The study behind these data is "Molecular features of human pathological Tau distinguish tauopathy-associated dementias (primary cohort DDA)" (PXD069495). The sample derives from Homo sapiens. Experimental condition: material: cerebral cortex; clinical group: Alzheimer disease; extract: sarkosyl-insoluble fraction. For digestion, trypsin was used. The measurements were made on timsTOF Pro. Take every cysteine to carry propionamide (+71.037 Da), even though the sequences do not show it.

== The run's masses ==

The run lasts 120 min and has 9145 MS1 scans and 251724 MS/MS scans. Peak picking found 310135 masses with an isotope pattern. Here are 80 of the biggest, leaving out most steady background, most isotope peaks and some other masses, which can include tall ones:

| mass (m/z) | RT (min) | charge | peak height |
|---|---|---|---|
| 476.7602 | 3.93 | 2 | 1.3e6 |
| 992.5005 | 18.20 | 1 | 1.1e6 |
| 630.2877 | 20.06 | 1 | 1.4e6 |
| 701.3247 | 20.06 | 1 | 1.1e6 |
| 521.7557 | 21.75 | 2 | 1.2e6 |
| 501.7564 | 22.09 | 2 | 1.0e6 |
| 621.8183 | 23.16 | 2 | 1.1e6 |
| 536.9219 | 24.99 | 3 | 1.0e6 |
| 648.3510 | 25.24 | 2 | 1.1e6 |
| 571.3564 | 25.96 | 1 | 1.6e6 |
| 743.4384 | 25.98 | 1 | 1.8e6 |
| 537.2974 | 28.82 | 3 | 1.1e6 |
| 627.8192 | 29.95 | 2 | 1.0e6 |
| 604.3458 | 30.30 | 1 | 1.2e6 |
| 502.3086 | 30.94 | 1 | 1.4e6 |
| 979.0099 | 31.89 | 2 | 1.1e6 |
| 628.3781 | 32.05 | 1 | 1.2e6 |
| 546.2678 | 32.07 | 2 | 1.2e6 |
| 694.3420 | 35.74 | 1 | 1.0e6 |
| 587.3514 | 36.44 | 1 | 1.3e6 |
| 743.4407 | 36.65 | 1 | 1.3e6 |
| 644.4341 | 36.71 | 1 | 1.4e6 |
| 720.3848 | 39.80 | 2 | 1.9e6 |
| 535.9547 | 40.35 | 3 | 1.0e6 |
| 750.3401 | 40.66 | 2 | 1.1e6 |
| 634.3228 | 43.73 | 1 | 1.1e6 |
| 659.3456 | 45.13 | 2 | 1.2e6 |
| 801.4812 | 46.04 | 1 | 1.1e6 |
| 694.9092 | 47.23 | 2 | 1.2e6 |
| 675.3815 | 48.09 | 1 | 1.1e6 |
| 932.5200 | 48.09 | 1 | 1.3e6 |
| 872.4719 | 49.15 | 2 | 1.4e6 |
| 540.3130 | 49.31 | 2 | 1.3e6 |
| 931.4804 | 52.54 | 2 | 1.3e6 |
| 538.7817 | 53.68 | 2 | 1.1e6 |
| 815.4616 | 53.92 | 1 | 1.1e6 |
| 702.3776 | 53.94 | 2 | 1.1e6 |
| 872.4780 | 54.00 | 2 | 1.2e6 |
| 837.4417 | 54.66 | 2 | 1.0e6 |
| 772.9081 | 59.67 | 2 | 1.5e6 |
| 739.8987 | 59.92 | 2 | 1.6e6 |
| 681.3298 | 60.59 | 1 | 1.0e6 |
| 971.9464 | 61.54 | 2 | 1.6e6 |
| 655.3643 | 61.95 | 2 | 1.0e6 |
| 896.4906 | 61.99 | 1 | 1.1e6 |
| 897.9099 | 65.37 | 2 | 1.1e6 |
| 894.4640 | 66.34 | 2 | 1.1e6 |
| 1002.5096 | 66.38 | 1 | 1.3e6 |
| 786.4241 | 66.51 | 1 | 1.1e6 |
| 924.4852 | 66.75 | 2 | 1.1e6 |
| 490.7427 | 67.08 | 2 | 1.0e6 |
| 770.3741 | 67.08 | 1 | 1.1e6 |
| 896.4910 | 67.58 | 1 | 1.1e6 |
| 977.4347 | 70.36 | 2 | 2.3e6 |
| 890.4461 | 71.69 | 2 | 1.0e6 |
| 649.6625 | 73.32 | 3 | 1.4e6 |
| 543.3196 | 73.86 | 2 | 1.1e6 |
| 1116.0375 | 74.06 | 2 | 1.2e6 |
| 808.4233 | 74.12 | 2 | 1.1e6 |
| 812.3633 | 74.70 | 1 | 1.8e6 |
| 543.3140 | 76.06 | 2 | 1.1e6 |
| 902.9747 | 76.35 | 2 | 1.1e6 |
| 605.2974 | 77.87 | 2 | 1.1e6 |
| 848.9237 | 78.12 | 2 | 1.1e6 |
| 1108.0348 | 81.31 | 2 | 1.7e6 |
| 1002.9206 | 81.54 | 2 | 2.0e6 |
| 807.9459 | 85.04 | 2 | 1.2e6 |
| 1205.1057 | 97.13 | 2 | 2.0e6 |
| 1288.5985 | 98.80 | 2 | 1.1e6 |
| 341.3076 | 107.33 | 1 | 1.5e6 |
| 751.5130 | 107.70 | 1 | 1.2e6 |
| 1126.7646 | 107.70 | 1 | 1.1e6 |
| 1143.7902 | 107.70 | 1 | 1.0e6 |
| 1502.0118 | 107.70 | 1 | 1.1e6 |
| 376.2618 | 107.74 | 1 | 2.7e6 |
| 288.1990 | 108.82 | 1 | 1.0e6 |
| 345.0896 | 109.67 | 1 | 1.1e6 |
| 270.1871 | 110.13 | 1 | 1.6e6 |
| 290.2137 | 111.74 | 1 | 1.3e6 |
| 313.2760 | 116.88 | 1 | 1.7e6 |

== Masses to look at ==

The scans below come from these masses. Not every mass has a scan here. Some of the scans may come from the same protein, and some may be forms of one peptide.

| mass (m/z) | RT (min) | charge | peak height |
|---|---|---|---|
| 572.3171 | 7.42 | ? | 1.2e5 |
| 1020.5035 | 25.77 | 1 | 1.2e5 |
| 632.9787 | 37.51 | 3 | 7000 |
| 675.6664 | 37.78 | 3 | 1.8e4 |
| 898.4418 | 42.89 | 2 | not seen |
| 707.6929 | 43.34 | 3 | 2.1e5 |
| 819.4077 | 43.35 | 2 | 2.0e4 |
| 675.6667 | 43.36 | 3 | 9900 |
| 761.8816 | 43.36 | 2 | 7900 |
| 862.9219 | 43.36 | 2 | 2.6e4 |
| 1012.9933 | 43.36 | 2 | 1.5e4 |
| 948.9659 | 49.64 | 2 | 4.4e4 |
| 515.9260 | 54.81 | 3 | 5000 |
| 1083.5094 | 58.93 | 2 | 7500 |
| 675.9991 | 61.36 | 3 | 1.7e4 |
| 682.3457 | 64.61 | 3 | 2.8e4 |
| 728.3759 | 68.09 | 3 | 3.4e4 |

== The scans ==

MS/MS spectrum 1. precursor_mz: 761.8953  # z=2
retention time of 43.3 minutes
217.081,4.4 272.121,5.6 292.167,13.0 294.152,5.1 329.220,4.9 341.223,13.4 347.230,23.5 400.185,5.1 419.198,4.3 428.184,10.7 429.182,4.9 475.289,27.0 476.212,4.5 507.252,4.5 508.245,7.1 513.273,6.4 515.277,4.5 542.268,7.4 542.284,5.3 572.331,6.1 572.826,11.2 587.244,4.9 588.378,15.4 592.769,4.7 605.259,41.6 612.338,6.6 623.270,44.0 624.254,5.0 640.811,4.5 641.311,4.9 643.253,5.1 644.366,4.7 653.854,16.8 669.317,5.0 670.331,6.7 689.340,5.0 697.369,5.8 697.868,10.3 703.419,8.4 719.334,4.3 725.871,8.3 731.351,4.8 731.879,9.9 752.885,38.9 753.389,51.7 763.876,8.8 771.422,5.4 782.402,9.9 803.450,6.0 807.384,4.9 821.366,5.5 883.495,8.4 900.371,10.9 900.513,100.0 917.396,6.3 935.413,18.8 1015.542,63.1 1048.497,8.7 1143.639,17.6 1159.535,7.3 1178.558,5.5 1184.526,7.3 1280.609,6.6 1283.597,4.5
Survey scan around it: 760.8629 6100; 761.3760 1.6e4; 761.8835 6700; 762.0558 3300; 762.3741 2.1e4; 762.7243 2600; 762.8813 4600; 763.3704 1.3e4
Peak identities:
| m/z | ion |
|---|---|
| 347.230 | y3 +LSK |
| 475.289 | y4 +Q |
| 588.378 | y5 +I |
| 900.513 | y8 +PTN |
| 1015.542 | y9 +D |
| 1143.639 | y10 +K |
| 572.331 | y10++ |
| 653.854 | y11++ +Y |
| 697.369 | y12++ +S |
| 217.081 | b2 +ES |
| 508.245 | b4 +YK |
| 623.270 | b5 +D |
| 821.366 | b7 +PT |
| 935.413 | b8 +N |
| 1048.497 | b9 +I |
| 329.220 | y3-H2O |
| 883.495 | y8-NH3 |
| 605.259 | b5-H2O |
| 917.396 | b8-H2O |
| 1159.535 | b10-NH3 |
| 752.885 | prec-H2O++ |
| 753.389 | prec-NH3++ |
| 292.167 | int YK |
Ranked matches:
1. ESYKDPTNIQLSK [high]

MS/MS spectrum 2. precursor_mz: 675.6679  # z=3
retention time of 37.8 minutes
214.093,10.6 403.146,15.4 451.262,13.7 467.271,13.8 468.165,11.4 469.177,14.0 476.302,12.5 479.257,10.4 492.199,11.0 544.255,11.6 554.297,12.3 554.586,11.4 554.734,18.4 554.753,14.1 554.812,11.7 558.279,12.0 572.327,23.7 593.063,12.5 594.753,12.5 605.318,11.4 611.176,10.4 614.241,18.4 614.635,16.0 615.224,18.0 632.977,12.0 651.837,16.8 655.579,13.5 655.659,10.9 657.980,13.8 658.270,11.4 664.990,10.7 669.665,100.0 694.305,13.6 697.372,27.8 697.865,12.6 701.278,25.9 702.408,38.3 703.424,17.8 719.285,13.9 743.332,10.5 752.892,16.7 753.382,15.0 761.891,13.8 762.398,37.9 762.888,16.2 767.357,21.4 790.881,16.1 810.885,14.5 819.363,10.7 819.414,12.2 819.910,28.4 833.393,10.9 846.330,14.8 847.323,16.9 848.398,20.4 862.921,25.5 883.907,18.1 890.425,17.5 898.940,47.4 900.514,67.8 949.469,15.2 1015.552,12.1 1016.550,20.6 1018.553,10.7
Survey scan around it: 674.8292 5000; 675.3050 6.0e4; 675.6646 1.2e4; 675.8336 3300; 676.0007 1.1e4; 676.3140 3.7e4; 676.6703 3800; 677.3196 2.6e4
Compared with scan 1, the neutral mass is about 502.21 Da heavier. Recurring here: scan 1's y8, y9, y10++ and y12++. Moved by the same mass: that scan's b2 to 719.285 (b7 here).
Peak identities:
| m/z | ion |
|---|---|
| 702.408 | y6 |
| 900.514 | y8 +PT |
| 1015.552 | y9 +D |
| 572.327 | y10++ +K |
| 697.372 | y12++ +SY |
| 761.891 | y13++ +E |
| 819.414 | y14++ +D |
| 862.921 | y15++ +S |
| 632.977 | y17+++ +TA |
| 719.285 | b7 |
| 752.892 | y13-H2O++ |
| 753.382 | y13-NH3++ |
| 810.885 | y14-NH3++ |
| 614.241 | b6-H2O |
| 615.224 | b6-NH3 |
| 701.278 | b7-H2O |
| 554.734 | b10-NH3++ |
| 669.665 | prec-H2O+++ |
| 403.146 | int ASDE |
| 554.297 | int PTNIQ |
Ranked matches:
1. QTASDESYKDPTNIQLSK [high]

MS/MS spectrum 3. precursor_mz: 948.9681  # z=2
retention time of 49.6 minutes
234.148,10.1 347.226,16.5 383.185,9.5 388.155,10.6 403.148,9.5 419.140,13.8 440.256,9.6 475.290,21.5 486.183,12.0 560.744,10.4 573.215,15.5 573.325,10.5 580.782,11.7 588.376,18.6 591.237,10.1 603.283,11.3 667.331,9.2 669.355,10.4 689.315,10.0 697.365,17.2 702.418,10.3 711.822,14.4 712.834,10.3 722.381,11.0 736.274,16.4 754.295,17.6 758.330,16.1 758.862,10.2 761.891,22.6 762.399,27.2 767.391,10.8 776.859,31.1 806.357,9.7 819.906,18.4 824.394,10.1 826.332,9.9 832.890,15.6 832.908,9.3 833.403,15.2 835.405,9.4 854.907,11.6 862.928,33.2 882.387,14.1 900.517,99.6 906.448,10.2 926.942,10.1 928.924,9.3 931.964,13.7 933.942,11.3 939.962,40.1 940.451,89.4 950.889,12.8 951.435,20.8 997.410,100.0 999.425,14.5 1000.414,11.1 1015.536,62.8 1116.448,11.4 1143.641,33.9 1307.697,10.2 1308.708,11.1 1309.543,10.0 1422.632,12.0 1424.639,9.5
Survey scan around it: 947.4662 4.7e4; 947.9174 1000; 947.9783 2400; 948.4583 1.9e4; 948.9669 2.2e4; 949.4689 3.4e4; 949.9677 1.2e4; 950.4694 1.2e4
Relative to scan 2, the neutral mass is about 128.06 Da lighter. Recurring here: that scan's y6, y8, y9, y12++, y13++ and y15++. Shifted by that mass: scan 2's b7 to 591.237 (b6 here).
Peak identities:
| m/z | ion |
|---|---|
| 234.148 | y2 +SK |
| 347.226 | y3 +L |
| 475.290 | y4 +Q |
| 588.376 | y5 +I |
| 702.418 | y6 +N |
| 900.517 | y8 +PT |
| 1015.536 | y9 +D |
| 1143.641 | y10 +K |
| 697.365 | y12++ +SY |
| 761.891 | y13++ +E |
| 862.928 | y15++ +SD |
| 591.237 | b6 |
| 754.295 | b7 +Y |
| 882.387 | b8 +K |
| 997.410 | b9 +D |
| 1309.543 | b12 +PTN |
| 1422.632 | b13 +I |
| 711.822 | b13++ |
| 486.183 | b5-H2O |
| 573.215 | b6-H2O |
| 736.274 | b7-H2O |
| 939.962 | prec-H2O++ |
| 940.451 | prec-NH3++ |
| 403.148 | int ASDE |
| 419.140 | int SDES |
| 762.399 | y13++ iso1 |
Ranked matches:
1. TASDESYKDPTNIQLSK [high]

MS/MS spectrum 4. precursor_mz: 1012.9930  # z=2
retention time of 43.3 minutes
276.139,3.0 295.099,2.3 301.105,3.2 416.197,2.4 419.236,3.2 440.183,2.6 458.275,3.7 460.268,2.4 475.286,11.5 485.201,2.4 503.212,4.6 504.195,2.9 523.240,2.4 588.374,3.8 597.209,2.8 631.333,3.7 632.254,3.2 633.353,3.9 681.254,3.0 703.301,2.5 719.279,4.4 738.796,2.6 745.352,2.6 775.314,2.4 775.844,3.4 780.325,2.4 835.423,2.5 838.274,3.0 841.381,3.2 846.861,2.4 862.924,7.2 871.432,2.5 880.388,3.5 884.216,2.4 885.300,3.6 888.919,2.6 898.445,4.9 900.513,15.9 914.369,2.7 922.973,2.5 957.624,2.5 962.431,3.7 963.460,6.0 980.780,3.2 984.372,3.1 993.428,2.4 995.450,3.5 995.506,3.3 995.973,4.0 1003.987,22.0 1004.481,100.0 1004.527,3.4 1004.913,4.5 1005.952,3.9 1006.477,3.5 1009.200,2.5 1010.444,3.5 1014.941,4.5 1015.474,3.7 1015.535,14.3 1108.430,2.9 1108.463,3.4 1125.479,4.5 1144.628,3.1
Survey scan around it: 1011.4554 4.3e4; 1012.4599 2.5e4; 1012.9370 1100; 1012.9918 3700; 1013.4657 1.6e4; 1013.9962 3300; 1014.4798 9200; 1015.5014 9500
Same neutral mass as scan 2, in a different charge state, but 5 min later. The peaks in common include that scan's b7, y8, y9 and y15++.
Peak identities:
| m/z | ion |
|---|---|
| 475.286 | y4 |
| 588.374 | y5 +I |
| 900.513 | y8 +PTN |
| 1015.535 | y9 +D |
| 862.924 | y15++ |
| 898.445 | y16++ +A |
| 503.212 | b5 |
| 632.254 | b6 +E |
| 719.279 | b7 +S |
| 1010.444 | b9 +YK |
| 1125.479 | b10 +D |
| 775.844 | b14++ |
| 485.201 | b5-H2O |
| 993.428 | b9-NH3 |
| 1108.430 | b10-NH3 |
| 1003.987 | prec-H2O++ |
| 1004.481 | prec-NH3++ |
Ranked matches:
1. QTASDESYKDPTNIQLSK [high]

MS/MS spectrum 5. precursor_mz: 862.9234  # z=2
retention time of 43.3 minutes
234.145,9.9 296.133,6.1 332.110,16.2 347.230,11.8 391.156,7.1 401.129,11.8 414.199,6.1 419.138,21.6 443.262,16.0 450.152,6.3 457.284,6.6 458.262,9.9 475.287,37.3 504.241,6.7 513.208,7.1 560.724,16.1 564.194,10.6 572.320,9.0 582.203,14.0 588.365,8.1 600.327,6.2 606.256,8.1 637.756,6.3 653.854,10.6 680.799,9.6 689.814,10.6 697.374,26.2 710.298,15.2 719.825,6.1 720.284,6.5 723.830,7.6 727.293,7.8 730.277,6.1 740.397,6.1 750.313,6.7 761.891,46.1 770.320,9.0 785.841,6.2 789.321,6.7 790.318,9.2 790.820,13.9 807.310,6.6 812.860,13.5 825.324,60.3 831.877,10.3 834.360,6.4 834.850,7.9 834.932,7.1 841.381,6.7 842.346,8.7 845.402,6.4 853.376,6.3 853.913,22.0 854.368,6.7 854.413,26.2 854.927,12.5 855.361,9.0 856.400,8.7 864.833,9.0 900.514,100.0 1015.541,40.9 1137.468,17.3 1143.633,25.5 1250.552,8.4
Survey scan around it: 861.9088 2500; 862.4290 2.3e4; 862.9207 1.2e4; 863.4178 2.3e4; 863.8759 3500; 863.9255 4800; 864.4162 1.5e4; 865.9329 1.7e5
Compared with scan 3, this peptide measures about 172.09 Da lighter. The peaks in common include scan 3's y3, y4, y5, y8, y9, y10, y12++ and y13++. Moved by the same mass: scan 3's b6 to 419.138 (b4 here), b7 to 582.203 (b5 here), b8 to 710.298 (b6 here), b9 to 825.324 (b7 here), b12 to 1137.468 (b10 here).
Peak identities:
| m/z | ion |
|---|---|
| 234.145 | y2 +SK |
| 347.230 | y3 +L |
| 475.287 | y4 +Q |
| 588.365 | y5 +I |
| 900.514 | y8 +PTN |
| 1015.541 | y9 +D |
| 1143.633 | y10 +K |
| 572.320 | y10++ |
| 653.854 | y11++ +Y |
| 697.374 | y12++ +S |
| 761.891 | y13++ +E |
| 332.110 | b3 +SDE |
| 419.138 | b4 +S |
| 582.203 | b5 +Y |
| 710.298 | b6 +K |
| 825.324 | b7 +D |
| 1137.468 | b10 +PTN |
| 1250.552 | b11 +I |
| 689.814 | b12++ +Q |
| 458.262 | y4-NH3 |
| 401.129 | b4-H2O |
| 564.194 | b5-H2O |
| 807.310 | b7-H2O |
| 560.724 | b10-NH3++ |
| 680.799 | b12-H2O++ |
| 853.913 | prec-H2O++ |
| 854.413 | prec-NH3++ |
Ranked matches:
1. SDESYKDPTNIQLSK [high]

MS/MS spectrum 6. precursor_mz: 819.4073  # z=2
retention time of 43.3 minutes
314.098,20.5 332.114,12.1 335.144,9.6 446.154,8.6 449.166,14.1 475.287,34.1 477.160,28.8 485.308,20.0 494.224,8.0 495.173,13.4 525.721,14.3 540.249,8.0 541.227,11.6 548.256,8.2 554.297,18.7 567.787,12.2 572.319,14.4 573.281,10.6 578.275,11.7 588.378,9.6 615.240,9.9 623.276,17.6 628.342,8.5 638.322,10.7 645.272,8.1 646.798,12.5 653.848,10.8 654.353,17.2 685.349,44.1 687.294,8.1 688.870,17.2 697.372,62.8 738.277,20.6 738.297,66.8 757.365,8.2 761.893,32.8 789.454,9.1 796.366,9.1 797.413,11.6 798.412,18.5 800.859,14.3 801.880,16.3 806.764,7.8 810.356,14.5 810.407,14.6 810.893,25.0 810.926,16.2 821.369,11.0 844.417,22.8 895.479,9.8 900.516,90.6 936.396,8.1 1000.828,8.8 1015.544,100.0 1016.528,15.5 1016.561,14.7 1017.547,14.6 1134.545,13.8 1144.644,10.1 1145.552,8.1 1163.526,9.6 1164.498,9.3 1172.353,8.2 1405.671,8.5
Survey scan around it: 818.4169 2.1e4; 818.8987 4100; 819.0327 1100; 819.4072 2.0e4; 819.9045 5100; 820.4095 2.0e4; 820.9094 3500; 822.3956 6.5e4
Against scan 5, the neutral mass is about 87.03 Da lighter. Shared peaks include scan 5's y4, y5, y8, y9, y10++, y11++, y12++ and y13++. Moved by the same mass: scan 5's b4 to 332.114 (b3 here), b5 to 495.173 (b4 here), b6 to 623.276 (b5 here), b7 to 738.297 (b6 here), b11 to 1163.526 (b10 here).
Peak identities:
| m/z | ion |
|---|---|
| 475.287 | y4 |
| 588.378 | y5 +I |
| 900.516 | y8 +PTN |
| 1015.544 | y9 +D |
| 572.319 | y10++ +K |
| 653.848 | y11++ +Y |
| 697.372 | y12++ +S |
| 761.893 | y13++ +E |
| 332.114 | b3 +DES |
| 495.173 | b4 +Y |
| 623.276 | b5 +K |
| 738.297 | b6 +D |
| 936.396 | b8 +PT |
| 525.721 | b9++ +N |
| 1163.526 | b10 +I |
| 314.098 | b3-H2O |
| 477.160 | b4-H2O |
| 810.407 | prec-H2O++ |
| 810.893 | prec-NH3++ |
| 494.224 | int SYKD |
| 554.297 | int PTNIQ |
| 654.353 | y11++ iso1 |
Ranked matches:
1. DESYKDPTNIQLSK [high]

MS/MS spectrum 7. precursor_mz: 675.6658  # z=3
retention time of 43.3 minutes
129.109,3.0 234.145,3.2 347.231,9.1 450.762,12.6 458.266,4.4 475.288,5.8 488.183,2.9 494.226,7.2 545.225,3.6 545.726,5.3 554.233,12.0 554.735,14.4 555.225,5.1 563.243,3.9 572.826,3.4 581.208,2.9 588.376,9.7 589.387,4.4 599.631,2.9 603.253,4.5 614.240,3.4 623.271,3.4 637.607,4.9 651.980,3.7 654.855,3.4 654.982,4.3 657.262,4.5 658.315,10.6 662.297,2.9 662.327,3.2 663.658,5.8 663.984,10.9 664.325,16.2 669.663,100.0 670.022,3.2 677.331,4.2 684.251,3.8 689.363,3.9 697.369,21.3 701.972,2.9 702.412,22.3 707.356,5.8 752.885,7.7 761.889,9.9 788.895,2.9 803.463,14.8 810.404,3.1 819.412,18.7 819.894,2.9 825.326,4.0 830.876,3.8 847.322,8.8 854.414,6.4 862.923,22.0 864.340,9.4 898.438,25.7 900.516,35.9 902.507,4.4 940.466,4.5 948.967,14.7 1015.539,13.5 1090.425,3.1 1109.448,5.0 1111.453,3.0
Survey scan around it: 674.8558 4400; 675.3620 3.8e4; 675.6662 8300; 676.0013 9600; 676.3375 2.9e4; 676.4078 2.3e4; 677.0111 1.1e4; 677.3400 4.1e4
Same neutral mass as scan 4, at another charge and at about the same time. Recurring here: that scan's y4, y5, y8, y9, y15++ and y16++.
Peak identities:
| m/z | ion |
|---|---|
| 234.145 | y2 +SK |
| 347.231 | y3 +L |
| 475.288 | y4 +Q |
| 588.376 | y5 +I |
| 702.412 | y6 +N |
| 803.463 | y7 +T |
| 900.516 | y8 +P |
| 450.762 | y8++ |
| 1015.539 | y9 +D |
| 697.369 | y12++ +SYK |
| 761.889 | y13++ +E |
| 819.412 | y14++ +D |
| 862.923 | y15++ +S |
| 898.438 | y16++ +A |
| 948.967 | y17++ +T |
| 563.243 | b10++ |
| 662.297 | b12++ +PT |
| 458.266 | y4-NH3 |
| 752.885 | y13-H2O++ |
| 810.404 | y14-H2O++ |
| 854.414 | y15-NH3++ |
| 940.466 | y17-NH3++ |
| 614.240 | b6-H2O |
| 864.340 | b8-H2O |
| 554.233 | b10-H2O++ |
| 554.735 | b10-NH3++ |
| 603.253 | b11-NH3++ |
| 830.876 | b15-H2O++ |
| 669.663 | prec-H2O+++ |
| 494.226 | int SYKD |
Ranked matches:
1. QTASDESYKDPTNIQLSK [high]

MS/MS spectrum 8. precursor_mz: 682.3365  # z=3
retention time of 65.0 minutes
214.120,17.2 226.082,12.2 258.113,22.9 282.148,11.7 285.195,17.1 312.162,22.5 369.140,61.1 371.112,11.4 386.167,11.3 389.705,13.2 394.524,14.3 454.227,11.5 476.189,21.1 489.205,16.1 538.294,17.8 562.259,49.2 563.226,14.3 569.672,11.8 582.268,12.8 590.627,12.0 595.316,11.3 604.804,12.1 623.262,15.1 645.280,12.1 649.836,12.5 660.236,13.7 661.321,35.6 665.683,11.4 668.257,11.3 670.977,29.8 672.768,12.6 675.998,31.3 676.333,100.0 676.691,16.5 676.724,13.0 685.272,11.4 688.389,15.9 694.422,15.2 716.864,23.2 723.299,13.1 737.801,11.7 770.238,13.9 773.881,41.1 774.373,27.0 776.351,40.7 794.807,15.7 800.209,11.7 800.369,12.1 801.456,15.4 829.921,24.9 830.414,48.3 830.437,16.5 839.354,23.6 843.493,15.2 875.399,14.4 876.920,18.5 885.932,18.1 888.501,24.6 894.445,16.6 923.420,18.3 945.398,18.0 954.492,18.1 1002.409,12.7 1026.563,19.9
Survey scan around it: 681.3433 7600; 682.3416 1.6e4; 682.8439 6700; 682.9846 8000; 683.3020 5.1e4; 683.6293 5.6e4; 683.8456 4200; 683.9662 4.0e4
Peak identities:
| m/z | ion |
|---|---|
| 688.389 | y6 |
| 888.501 | y8 +SL |
| 773.881 | y13++ |
| 830.414 | y14++ +I |
| 894.445 | y15++ +Q |
| 258.113 | b2 +QE |
| 386.167 | b3 +Q |
| 800.369 | b13++ |
| 649.836 | y11-H2O++ |
| 885.932 | y15-NH3++ |
| 369.140 | b3-NH3 |
| 839.354 | b7-H2O |
| 1002.409 | b8-H2O |
| 876.920 | b15-NH3++ |
| 676.333 | prec-H2O+++ |
Ranked matches:
1. QEQIDN[+0.9840]QYHSLLELGEK [low]
2. QEQIDNQ[+0.9840]YHSLLELGEK [very low]
Too few site-determining ions to place the modification firmly.

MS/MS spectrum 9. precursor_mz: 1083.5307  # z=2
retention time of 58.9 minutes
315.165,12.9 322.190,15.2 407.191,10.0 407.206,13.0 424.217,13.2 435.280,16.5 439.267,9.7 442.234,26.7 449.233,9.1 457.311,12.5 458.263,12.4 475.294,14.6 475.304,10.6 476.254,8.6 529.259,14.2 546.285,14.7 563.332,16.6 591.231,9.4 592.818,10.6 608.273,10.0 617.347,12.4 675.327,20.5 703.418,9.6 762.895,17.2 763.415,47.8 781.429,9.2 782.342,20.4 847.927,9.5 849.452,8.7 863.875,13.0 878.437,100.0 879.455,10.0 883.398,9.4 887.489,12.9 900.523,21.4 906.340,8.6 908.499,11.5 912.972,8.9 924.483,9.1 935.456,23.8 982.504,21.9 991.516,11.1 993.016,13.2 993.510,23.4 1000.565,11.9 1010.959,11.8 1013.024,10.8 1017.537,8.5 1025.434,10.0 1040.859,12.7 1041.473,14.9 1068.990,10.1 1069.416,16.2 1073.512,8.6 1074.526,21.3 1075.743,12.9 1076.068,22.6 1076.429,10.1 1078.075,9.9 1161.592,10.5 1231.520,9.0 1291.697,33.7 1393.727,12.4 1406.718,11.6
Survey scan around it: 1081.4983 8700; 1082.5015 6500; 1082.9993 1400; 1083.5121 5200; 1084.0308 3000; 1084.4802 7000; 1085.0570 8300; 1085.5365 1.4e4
Peak identities:
| m/z | ion |
|---|---|
| 475.294 | y4 |
| 900.523 | y8 |
| 1393.727 | y12 |
| 442.234 | b4 |
| 529.259 | b5 +S |
| 458.263 | y4-NH3 |
| 563.332 | y10-H2O++ |
| 424.217 | b4-H2O |
| 1074.526 | prec-H2O++ |
Ranked matches:
1. [+27.9949]-LQTASDESYKDPTNIQLSK [very low]

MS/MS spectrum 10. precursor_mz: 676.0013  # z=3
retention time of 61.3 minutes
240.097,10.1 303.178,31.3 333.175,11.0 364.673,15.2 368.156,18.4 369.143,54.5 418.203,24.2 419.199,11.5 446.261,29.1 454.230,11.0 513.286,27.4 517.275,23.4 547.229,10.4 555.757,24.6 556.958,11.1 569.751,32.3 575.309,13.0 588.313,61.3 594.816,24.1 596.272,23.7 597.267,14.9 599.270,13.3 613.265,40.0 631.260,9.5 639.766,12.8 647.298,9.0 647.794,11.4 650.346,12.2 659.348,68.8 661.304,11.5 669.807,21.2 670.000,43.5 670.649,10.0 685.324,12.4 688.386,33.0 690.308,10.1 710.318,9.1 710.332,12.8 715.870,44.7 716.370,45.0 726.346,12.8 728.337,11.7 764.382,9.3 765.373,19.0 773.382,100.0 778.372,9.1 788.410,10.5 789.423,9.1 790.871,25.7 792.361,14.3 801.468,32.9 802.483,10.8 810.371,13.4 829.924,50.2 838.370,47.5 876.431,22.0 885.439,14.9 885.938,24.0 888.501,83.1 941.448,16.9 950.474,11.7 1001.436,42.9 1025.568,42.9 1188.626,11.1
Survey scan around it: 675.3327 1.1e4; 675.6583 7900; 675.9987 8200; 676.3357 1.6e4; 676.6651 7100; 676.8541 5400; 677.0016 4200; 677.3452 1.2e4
Peak identities:
| m/z | ion |
|---|---|
| 333.175 | y3 +GEK |
| 446.261 | y4 +L |
| 575.309 | y5 +E |
| 688.386 | y6 +L |
| 801.468 | y7 +L |
| 888.501 | y8 +S |
| 1025.568 | y9 +H |
| 513.286 | y9++ |
| 1188.626 | y10 +Y |
| 594.816 | y10++ |
| 715.870 | y12++ +NQ |
| 773.382 | y13++ +D |
| 829.924 | y14++ +I |
| 240.097 | b2 +QE[-18.0106] |
| 368.156 | b3 +Q |
| 596.272 | b5 +ID |
| 710.318 | b6 +N |
| 838.370 | b7 +Q |
| 1001.436 | b8 +Y |
| 569.751 | b9++ +H |
| 613.265 | b10++ +S |
| 669.807 | b11++ +L |
| 726.346 | b12++ +L |
| 790.871 | b13++ +E |
| 764.382 | y13-H2O++ |
| 885.439 | y15-NH3++ |
| 661.304 | b11-NH3++ |
| 810.371 | a7 |
| 670.000 | prec-H2O+++ |
| 716.370 | y12++ iso1 |
| 885.938 | y15-NH3++ iso1 |
Ranked matches:
1. QE[-18.0106]QIDNQYHSLLELGEK [medium]
2. QEQID[-18.0106]NQYHSLLELGEK [very low]
Too few site-determining ions to place the modification firmly.

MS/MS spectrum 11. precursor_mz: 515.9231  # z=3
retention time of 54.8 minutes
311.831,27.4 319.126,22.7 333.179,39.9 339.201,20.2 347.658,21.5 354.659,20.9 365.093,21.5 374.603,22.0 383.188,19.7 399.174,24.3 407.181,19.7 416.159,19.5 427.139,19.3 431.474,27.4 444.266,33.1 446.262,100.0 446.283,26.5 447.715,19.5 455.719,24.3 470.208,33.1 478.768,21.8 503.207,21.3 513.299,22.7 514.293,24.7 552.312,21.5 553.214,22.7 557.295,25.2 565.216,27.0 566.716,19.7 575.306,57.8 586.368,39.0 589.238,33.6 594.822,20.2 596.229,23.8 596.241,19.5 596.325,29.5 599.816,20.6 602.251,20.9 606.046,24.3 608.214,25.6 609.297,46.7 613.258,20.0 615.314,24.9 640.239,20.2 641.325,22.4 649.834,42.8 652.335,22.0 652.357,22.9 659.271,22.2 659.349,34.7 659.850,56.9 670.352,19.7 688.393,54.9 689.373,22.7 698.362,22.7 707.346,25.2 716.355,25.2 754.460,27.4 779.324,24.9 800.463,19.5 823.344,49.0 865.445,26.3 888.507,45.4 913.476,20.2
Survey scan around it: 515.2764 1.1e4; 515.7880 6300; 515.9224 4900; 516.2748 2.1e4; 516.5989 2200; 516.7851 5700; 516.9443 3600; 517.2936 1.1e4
Peak identities:
| m/z | ion |
|---|---|
| 333.179 | y3 +GEK |
| 446.262 | y4 +L |
| 575.306 | y5 +E |
| 688.393 | y6 +L |
| 888.507 | y8 +SL |
| 594.822 | y10++ +YH |
| 557.295 | y5-H2O |
Ranked matches:
1. DNQYHSLLELGEK [high]

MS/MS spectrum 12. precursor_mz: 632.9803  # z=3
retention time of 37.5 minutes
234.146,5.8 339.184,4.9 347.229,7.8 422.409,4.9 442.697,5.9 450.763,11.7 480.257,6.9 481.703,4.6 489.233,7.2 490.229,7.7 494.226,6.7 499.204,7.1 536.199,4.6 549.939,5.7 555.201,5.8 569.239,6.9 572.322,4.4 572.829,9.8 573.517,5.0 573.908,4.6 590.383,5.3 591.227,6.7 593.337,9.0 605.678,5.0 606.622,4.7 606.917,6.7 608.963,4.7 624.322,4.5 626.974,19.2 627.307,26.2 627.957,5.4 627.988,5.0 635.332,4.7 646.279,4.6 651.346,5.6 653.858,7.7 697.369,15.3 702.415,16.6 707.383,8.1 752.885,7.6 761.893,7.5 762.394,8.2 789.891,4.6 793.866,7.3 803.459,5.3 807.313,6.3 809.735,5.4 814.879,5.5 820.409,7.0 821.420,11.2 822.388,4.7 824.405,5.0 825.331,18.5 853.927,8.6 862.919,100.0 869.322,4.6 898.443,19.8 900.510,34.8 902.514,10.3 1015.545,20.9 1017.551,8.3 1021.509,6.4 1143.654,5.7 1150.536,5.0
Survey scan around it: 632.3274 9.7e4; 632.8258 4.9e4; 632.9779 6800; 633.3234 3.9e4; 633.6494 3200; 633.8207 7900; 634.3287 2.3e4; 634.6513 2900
The same neutral mass as scan 3, in a different charge state, but 12 min earlier. Recurring here: that scan's y3, y6, y8, y9, y10, y12++, y13++ and y15++.
Peak identities:
| m/z | ion |
|---|---|
| 234.146 | y2 +SK |
| 347.229 | y3 +L |
| 702.415 | y6 +NIQ |
| 803.459 | y7 +T |
| 900.510 | y8 +P |
| 450.763 | y8++ |
| 1015.545 | y9 +D |
| 1143.654 | y10 +K |
| 572.322 | y10++ |
| 653.858 | y11++ +Y |
| 697.369 | y12++ +S |
| 761.893 | y13++ +E |
| 862.919 | y15++ +SD |
| 898.443 | y16++ +A |
| 591.227 | b6 |
| 499.204 | b9++ +YKD |
| 752.885 | y13-H2O++ |
| 853.927 | y15-H2O++ |
| 646.279 | b12-H2O++ |
| 626.974 | prec-H2O+++ |
| 627.307 | prec-NH3+++ |
| 494.226 | int SYKD |
| 762.394 | y13++ iso1 |
Ranked matches:
1. TASDESYKDPTNIQLSK [high]

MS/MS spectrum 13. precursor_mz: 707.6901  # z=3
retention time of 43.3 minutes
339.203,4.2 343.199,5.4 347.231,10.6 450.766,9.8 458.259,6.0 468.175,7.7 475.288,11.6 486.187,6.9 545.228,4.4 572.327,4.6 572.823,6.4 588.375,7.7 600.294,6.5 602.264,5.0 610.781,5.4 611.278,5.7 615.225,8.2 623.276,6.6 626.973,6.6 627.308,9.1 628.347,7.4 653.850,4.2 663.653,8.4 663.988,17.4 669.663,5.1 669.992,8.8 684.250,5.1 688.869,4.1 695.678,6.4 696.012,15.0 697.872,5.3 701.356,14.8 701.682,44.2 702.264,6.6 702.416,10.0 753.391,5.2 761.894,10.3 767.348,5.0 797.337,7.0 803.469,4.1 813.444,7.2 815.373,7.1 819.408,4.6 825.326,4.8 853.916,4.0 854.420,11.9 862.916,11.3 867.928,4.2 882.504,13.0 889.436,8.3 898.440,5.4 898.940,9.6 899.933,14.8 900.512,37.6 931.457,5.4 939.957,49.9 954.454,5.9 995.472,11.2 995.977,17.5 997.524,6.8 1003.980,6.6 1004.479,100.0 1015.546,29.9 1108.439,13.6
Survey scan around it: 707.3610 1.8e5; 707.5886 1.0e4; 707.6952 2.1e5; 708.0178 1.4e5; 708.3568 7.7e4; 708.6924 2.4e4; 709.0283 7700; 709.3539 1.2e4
Compared with scan 2, the neutral mass is about 96.07 Da heavier. Shared peaks include scan 2's y6, y8, y9, y10++, y13++, y14++ and y15++.
Peak identities:
| m/z | ion |
|---|---|
| 347.231 | y3 +LSK |
| 475.288 | y4 +Q |
| 588.375 | y5 +I |
| 702.416 | y6 +N |
| 803.469 | y7 +T |
| 900.512 | y8 +P |
| 450.766 | y8++ |
| 1015.546 | y9 +D |
| 572.327 | y10++ +K |
| 653.850 | y11++ +Y |
| 761.894 | y13++ +ES |
| 819.408 | y14++ +D |
| 862.916 | y15++ +S |
| 898.440 | y16++ +A |
| 1004.479 | y18++ +Q[-17.0265]T |
| 669.992 | y18+++ |
| 611.278 | b11++ |
| 767.348 | b14++ +PTN |
| 458.259 | y4-NH3 |
| 343.199 | y6-NH3++ |
| 882.504 | y8-H2O |
| 997.524 | y9-H2O |
| 688.869 | y12-NH3++ |
| 753.391 | y13-NH3++ |
| 853.916 | y15-H2O++ |
| 854.420 | y15-NH3++ |
| 889.436 | y16-H2O++ |
| 939.957 | y17-H2O++ |
| 995.472 | y18-H2O++ |
| 995.977 | y18-NH3++ |
| 797.337 | b8-H2O |
| 602.264 | b11-H2O++ |
| 815.373 | b15-NH3++ |
| 701.682 | prec-H2O+++ |
| 572.823 | y10++ iso1 |
| 898.940 | y16++ iso1 |
Ranked matches:
1. LQ[-17.0265]TASDESYKDPTNIQLSK [medium]

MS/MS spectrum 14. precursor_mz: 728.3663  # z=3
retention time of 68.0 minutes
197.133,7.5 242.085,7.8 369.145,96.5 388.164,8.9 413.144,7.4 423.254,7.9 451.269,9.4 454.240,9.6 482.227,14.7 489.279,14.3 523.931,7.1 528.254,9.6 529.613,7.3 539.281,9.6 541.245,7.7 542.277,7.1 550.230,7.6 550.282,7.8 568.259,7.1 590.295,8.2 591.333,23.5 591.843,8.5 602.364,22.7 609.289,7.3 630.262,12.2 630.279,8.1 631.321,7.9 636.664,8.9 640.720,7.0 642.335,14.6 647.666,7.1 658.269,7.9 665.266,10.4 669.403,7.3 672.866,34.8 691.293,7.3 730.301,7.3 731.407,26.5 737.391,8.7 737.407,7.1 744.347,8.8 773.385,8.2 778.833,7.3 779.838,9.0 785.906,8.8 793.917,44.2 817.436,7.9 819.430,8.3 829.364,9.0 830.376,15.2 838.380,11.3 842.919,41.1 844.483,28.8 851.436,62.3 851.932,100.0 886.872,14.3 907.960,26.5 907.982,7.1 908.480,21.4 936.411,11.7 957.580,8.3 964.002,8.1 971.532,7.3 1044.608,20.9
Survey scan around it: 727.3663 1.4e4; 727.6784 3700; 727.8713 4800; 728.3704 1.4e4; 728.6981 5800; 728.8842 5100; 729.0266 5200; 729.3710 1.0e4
Peak identities:
| m/z | ion |
|---|---|
| 489.279 | y4 |
| 602.364 | y5 +L |
| 731.407 | y6 +E |
| 844.483 | y7 +L |
| 957.580 | y8 +L |
| 1044.608 | y9 +S |
| 591.333 | y10++ +H |
| 672.866 | y11++ +Y |
| 793.917 | y13++ +NQ |
| 851.436 | y14++ +D |
| 907.982 | y15++ +I |
| 369.145 | b3 +[-17.0265]-QEQ |
| 482.227 | b4 +I |
| 842.919 | y14-NH3++ |
| 388.164 | int YHS |
| 451.269 | int HSLL |
| 851.932 | y14++ iso1 |
Ranked matches:
1. [-17.0265]-QEQIDNQYHSLLELGEKR [high]

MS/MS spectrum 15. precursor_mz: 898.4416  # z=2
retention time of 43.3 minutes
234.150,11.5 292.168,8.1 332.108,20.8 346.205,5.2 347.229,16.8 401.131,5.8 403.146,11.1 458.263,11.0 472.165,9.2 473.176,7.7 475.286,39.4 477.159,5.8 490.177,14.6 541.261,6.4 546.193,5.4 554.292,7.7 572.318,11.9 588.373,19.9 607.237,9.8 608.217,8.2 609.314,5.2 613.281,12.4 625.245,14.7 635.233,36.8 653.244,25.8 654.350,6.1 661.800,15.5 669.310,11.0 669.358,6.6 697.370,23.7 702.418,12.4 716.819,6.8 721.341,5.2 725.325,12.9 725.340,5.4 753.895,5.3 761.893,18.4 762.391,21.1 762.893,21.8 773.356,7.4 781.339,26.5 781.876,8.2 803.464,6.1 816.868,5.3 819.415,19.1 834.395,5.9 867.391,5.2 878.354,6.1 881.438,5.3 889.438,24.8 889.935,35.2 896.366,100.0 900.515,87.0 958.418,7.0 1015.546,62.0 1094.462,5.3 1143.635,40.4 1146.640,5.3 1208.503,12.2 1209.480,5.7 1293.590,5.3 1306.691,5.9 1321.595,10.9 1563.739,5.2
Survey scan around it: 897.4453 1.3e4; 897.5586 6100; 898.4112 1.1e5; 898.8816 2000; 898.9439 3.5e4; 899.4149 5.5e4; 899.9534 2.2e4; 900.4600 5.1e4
Against scan 5, this peptide measures about 71.04 Da heavier. The peaks in common include that scan's y4, y5, y8, y9, y10, y10++, y12++ and y13++. Shifted by that mass: scan 5's b3 to 403.146 (b4 here), b4 to 490.177 (b5 here), b5 to 653.244 (b6 here), b6 to 781.339 (b7 here), b7 to 896.366 (b8 here).
Peak identities:
| m/z | ion |
|---|---|
| 347.229 | y3 +LSK |
| 475.286 | y4 +Q |
| 588.373 | y5 +I |
| 702.418 | y6 +N |
| 803.464 | y7 +T |
| 900.515 | y8 +P |
| 1015.546 | y9 +D |
| 1143.635 | y10 +K |
| 572.318 | y10++ |
| 1306.691 | y11 +Y |
| 697.370 | y12++ +S |
| 761.893 | y13++ +E |
| 819.415 | y14++ +D |
| 403.146 | b4 |
| 490.177 | b5 +S |
| 653.244 | b6 +Y |
| 781.339 | b7 +K |
| 896.366 | b8 +D |
| 1094.462 | b10 +PT |
| 1208.503 | b11 +N |
| 1321.595 | b12 +I |
| 725.325 | b13++ +Q |
| 781.876 | b14++ +L |
| 458.263 | y4-NH3 |
| 472.165 | b5-H2O |
| 635.233 | b6-H2O |
| 878.354 | b8-H2O |
| 716.819 | b13-NH3++ |
| 773.356 | b14-NH3++ |
| 816.868 | b15-NH3++ |
| 625.245 | a6 |
| 1293.590 | a12 |
| 889.438 | prec-H2O++ |
| 889.935 | prec-NH3++ |
| 292.168 | int YK |
| 332.108 | int SDE |
| 554.292 | int PTNIQ |
| 762.391 | y13++ iso1 |
| 762.893 | y13++ iso2 |
Ranked matches:
1. ASDESYKDPTNIQLSK [high]

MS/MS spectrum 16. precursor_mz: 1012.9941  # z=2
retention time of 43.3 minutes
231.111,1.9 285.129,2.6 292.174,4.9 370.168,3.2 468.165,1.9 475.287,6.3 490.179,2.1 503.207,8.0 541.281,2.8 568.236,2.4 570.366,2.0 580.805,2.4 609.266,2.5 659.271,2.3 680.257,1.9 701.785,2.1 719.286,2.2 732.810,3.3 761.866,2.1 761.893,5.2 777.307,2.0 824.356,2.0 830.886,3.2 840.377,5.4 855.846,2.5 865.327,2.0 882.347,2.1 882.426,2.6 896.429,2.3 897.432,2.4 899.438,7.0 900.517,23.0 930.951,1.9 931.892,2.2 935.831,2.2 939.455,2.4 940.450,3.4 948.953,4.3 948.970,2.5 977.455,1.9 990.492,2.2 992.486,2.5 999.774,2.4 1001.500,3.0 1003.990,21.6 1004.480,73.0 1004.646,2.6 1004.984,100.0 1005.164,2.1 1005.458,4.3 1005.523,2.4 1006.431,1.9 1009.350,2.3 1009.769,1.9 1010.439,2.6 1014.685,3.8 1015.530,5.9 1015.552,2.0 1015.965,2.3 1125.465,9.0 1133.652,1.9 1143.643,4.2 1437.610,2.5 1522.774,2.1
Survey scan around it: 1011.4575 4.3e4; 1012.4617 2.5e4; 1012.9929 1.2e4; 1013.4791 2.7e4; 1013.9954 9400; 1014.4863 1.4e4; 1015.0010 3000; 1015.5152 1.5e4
Same neutral mass as scan 7, at another charge and at about the same time. Recurring here: scan 7's y4, y8, y9, y13++ and y17++.
Peak identities:
| m/z | ion |
|---|---|
| 475.287 | y4 |
| 900.517 | y8 |
| 1015.552 | y9 +D |
| 1143.643 | y10 +K |
| 1522.774 | y13 +ESY |
| 761.893 | y13++ |
| 948.970 | y17++ |
| 503.207 | b5 |
| 719.286 | b7 +ES |
| 882.347 | b8 +Y |
| 1010.439 | b9 +K |
| 1125.465 | b10 +D |
| 1437.610 | b13 +PTN |
| 896.429 | b16++ +IQL |
| 570.366 | y5-H2O |
| 940.450 | y17-NH3++ |
| 370.168 | b4-H2O |
| 865.327 | b8-NH3 |
| 830.886 | b15-H2O++ |
| 930.951 | b17-H2O++ |
| 1003.990 | prec-H2O++ |
| 1004.480 | prec-NH3++ |
| 1004.984 | prec-NH3++ iso1 |
Ranked matches:
1. QTASDESYKDPTNIQLSK [high]

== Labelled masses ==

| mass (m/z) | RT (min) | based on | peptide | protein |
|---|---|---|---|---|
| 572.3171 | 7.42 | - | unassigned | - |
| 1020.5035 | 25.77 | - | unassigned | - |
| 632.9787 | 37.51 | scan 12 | TASDESYKDPTNIQLSK | a variant or close relative of SPTAN1 |
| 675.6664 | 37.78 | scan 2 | QTASDESYKDPTNIQLSK | a variant or close relative of SPTAN1 |
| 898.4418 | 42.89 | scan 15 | ASDESYKDPTNIQLSK | a variant or close relative of SPTAN1 |
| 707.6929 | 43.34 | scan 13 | LQ[-17.0265]TASDESYKDPTNIQLSK (uncertain) | a variant or close relative of SPTAN1, if the peptide is right |
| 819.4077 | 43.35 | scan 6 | DESYKDPTNIQLSK | a variant or close relative of SPTAN1 |
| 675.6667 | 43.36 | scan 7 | QTASDESYKDPTNIQLSK | a variant or close relative of SPTAN1 |
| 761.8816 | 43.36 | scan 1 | ESYKDPTNIQLSK | a variant or close relative of SPTAN1 |
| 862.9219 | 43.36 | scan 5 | SDESYKDPTNIQLSK | a variant or close relative of SPTAN1 |
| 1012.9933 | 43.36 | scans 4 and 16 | QTASDESYKDPTNIQLSK | a variant or close relative of SPTAN1 |
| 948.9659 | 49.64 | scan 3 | TASDESYKDPTNIQLSK | a variant or close relative of SPTAN1 |
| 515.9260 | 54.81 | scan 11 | DNQYHSLLELGEK | a variant or close relative of SPTAN1 |
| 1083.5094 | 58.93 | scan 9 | [+27.9949]-LQTASDESYKDPTNIQLSK (only a guess) | a variant or close relative of SPTAN1, if the peptide is right |
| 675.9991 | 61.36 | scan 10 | QE[-18.0106]QIDNQYHSLLELGEK (site uncertain) | a variant or close relative of SPTAN1 |
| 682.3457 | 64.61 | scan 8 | QEQIDN[+0.9840]QYHSLLELGEK (only a guess) | a variant or close relative of SPTAN1, if the peptide is right |
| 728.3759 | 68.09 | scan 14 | [-17.0265]-QEQIDNQYHSLLELGEKR | a variant or close relative of SPTAN1 |

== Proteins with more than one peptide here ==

- Scans 1, 2, 3, 4, 5, 6, 7, 10, 11, 12, 14, 15 and 16: 9 peptides of Spectrin alpha chain, non-erythrocytic 1 (SPTAN1, Q13813) or of its close relatives. Scans 8, 9 and 13 may belong here too.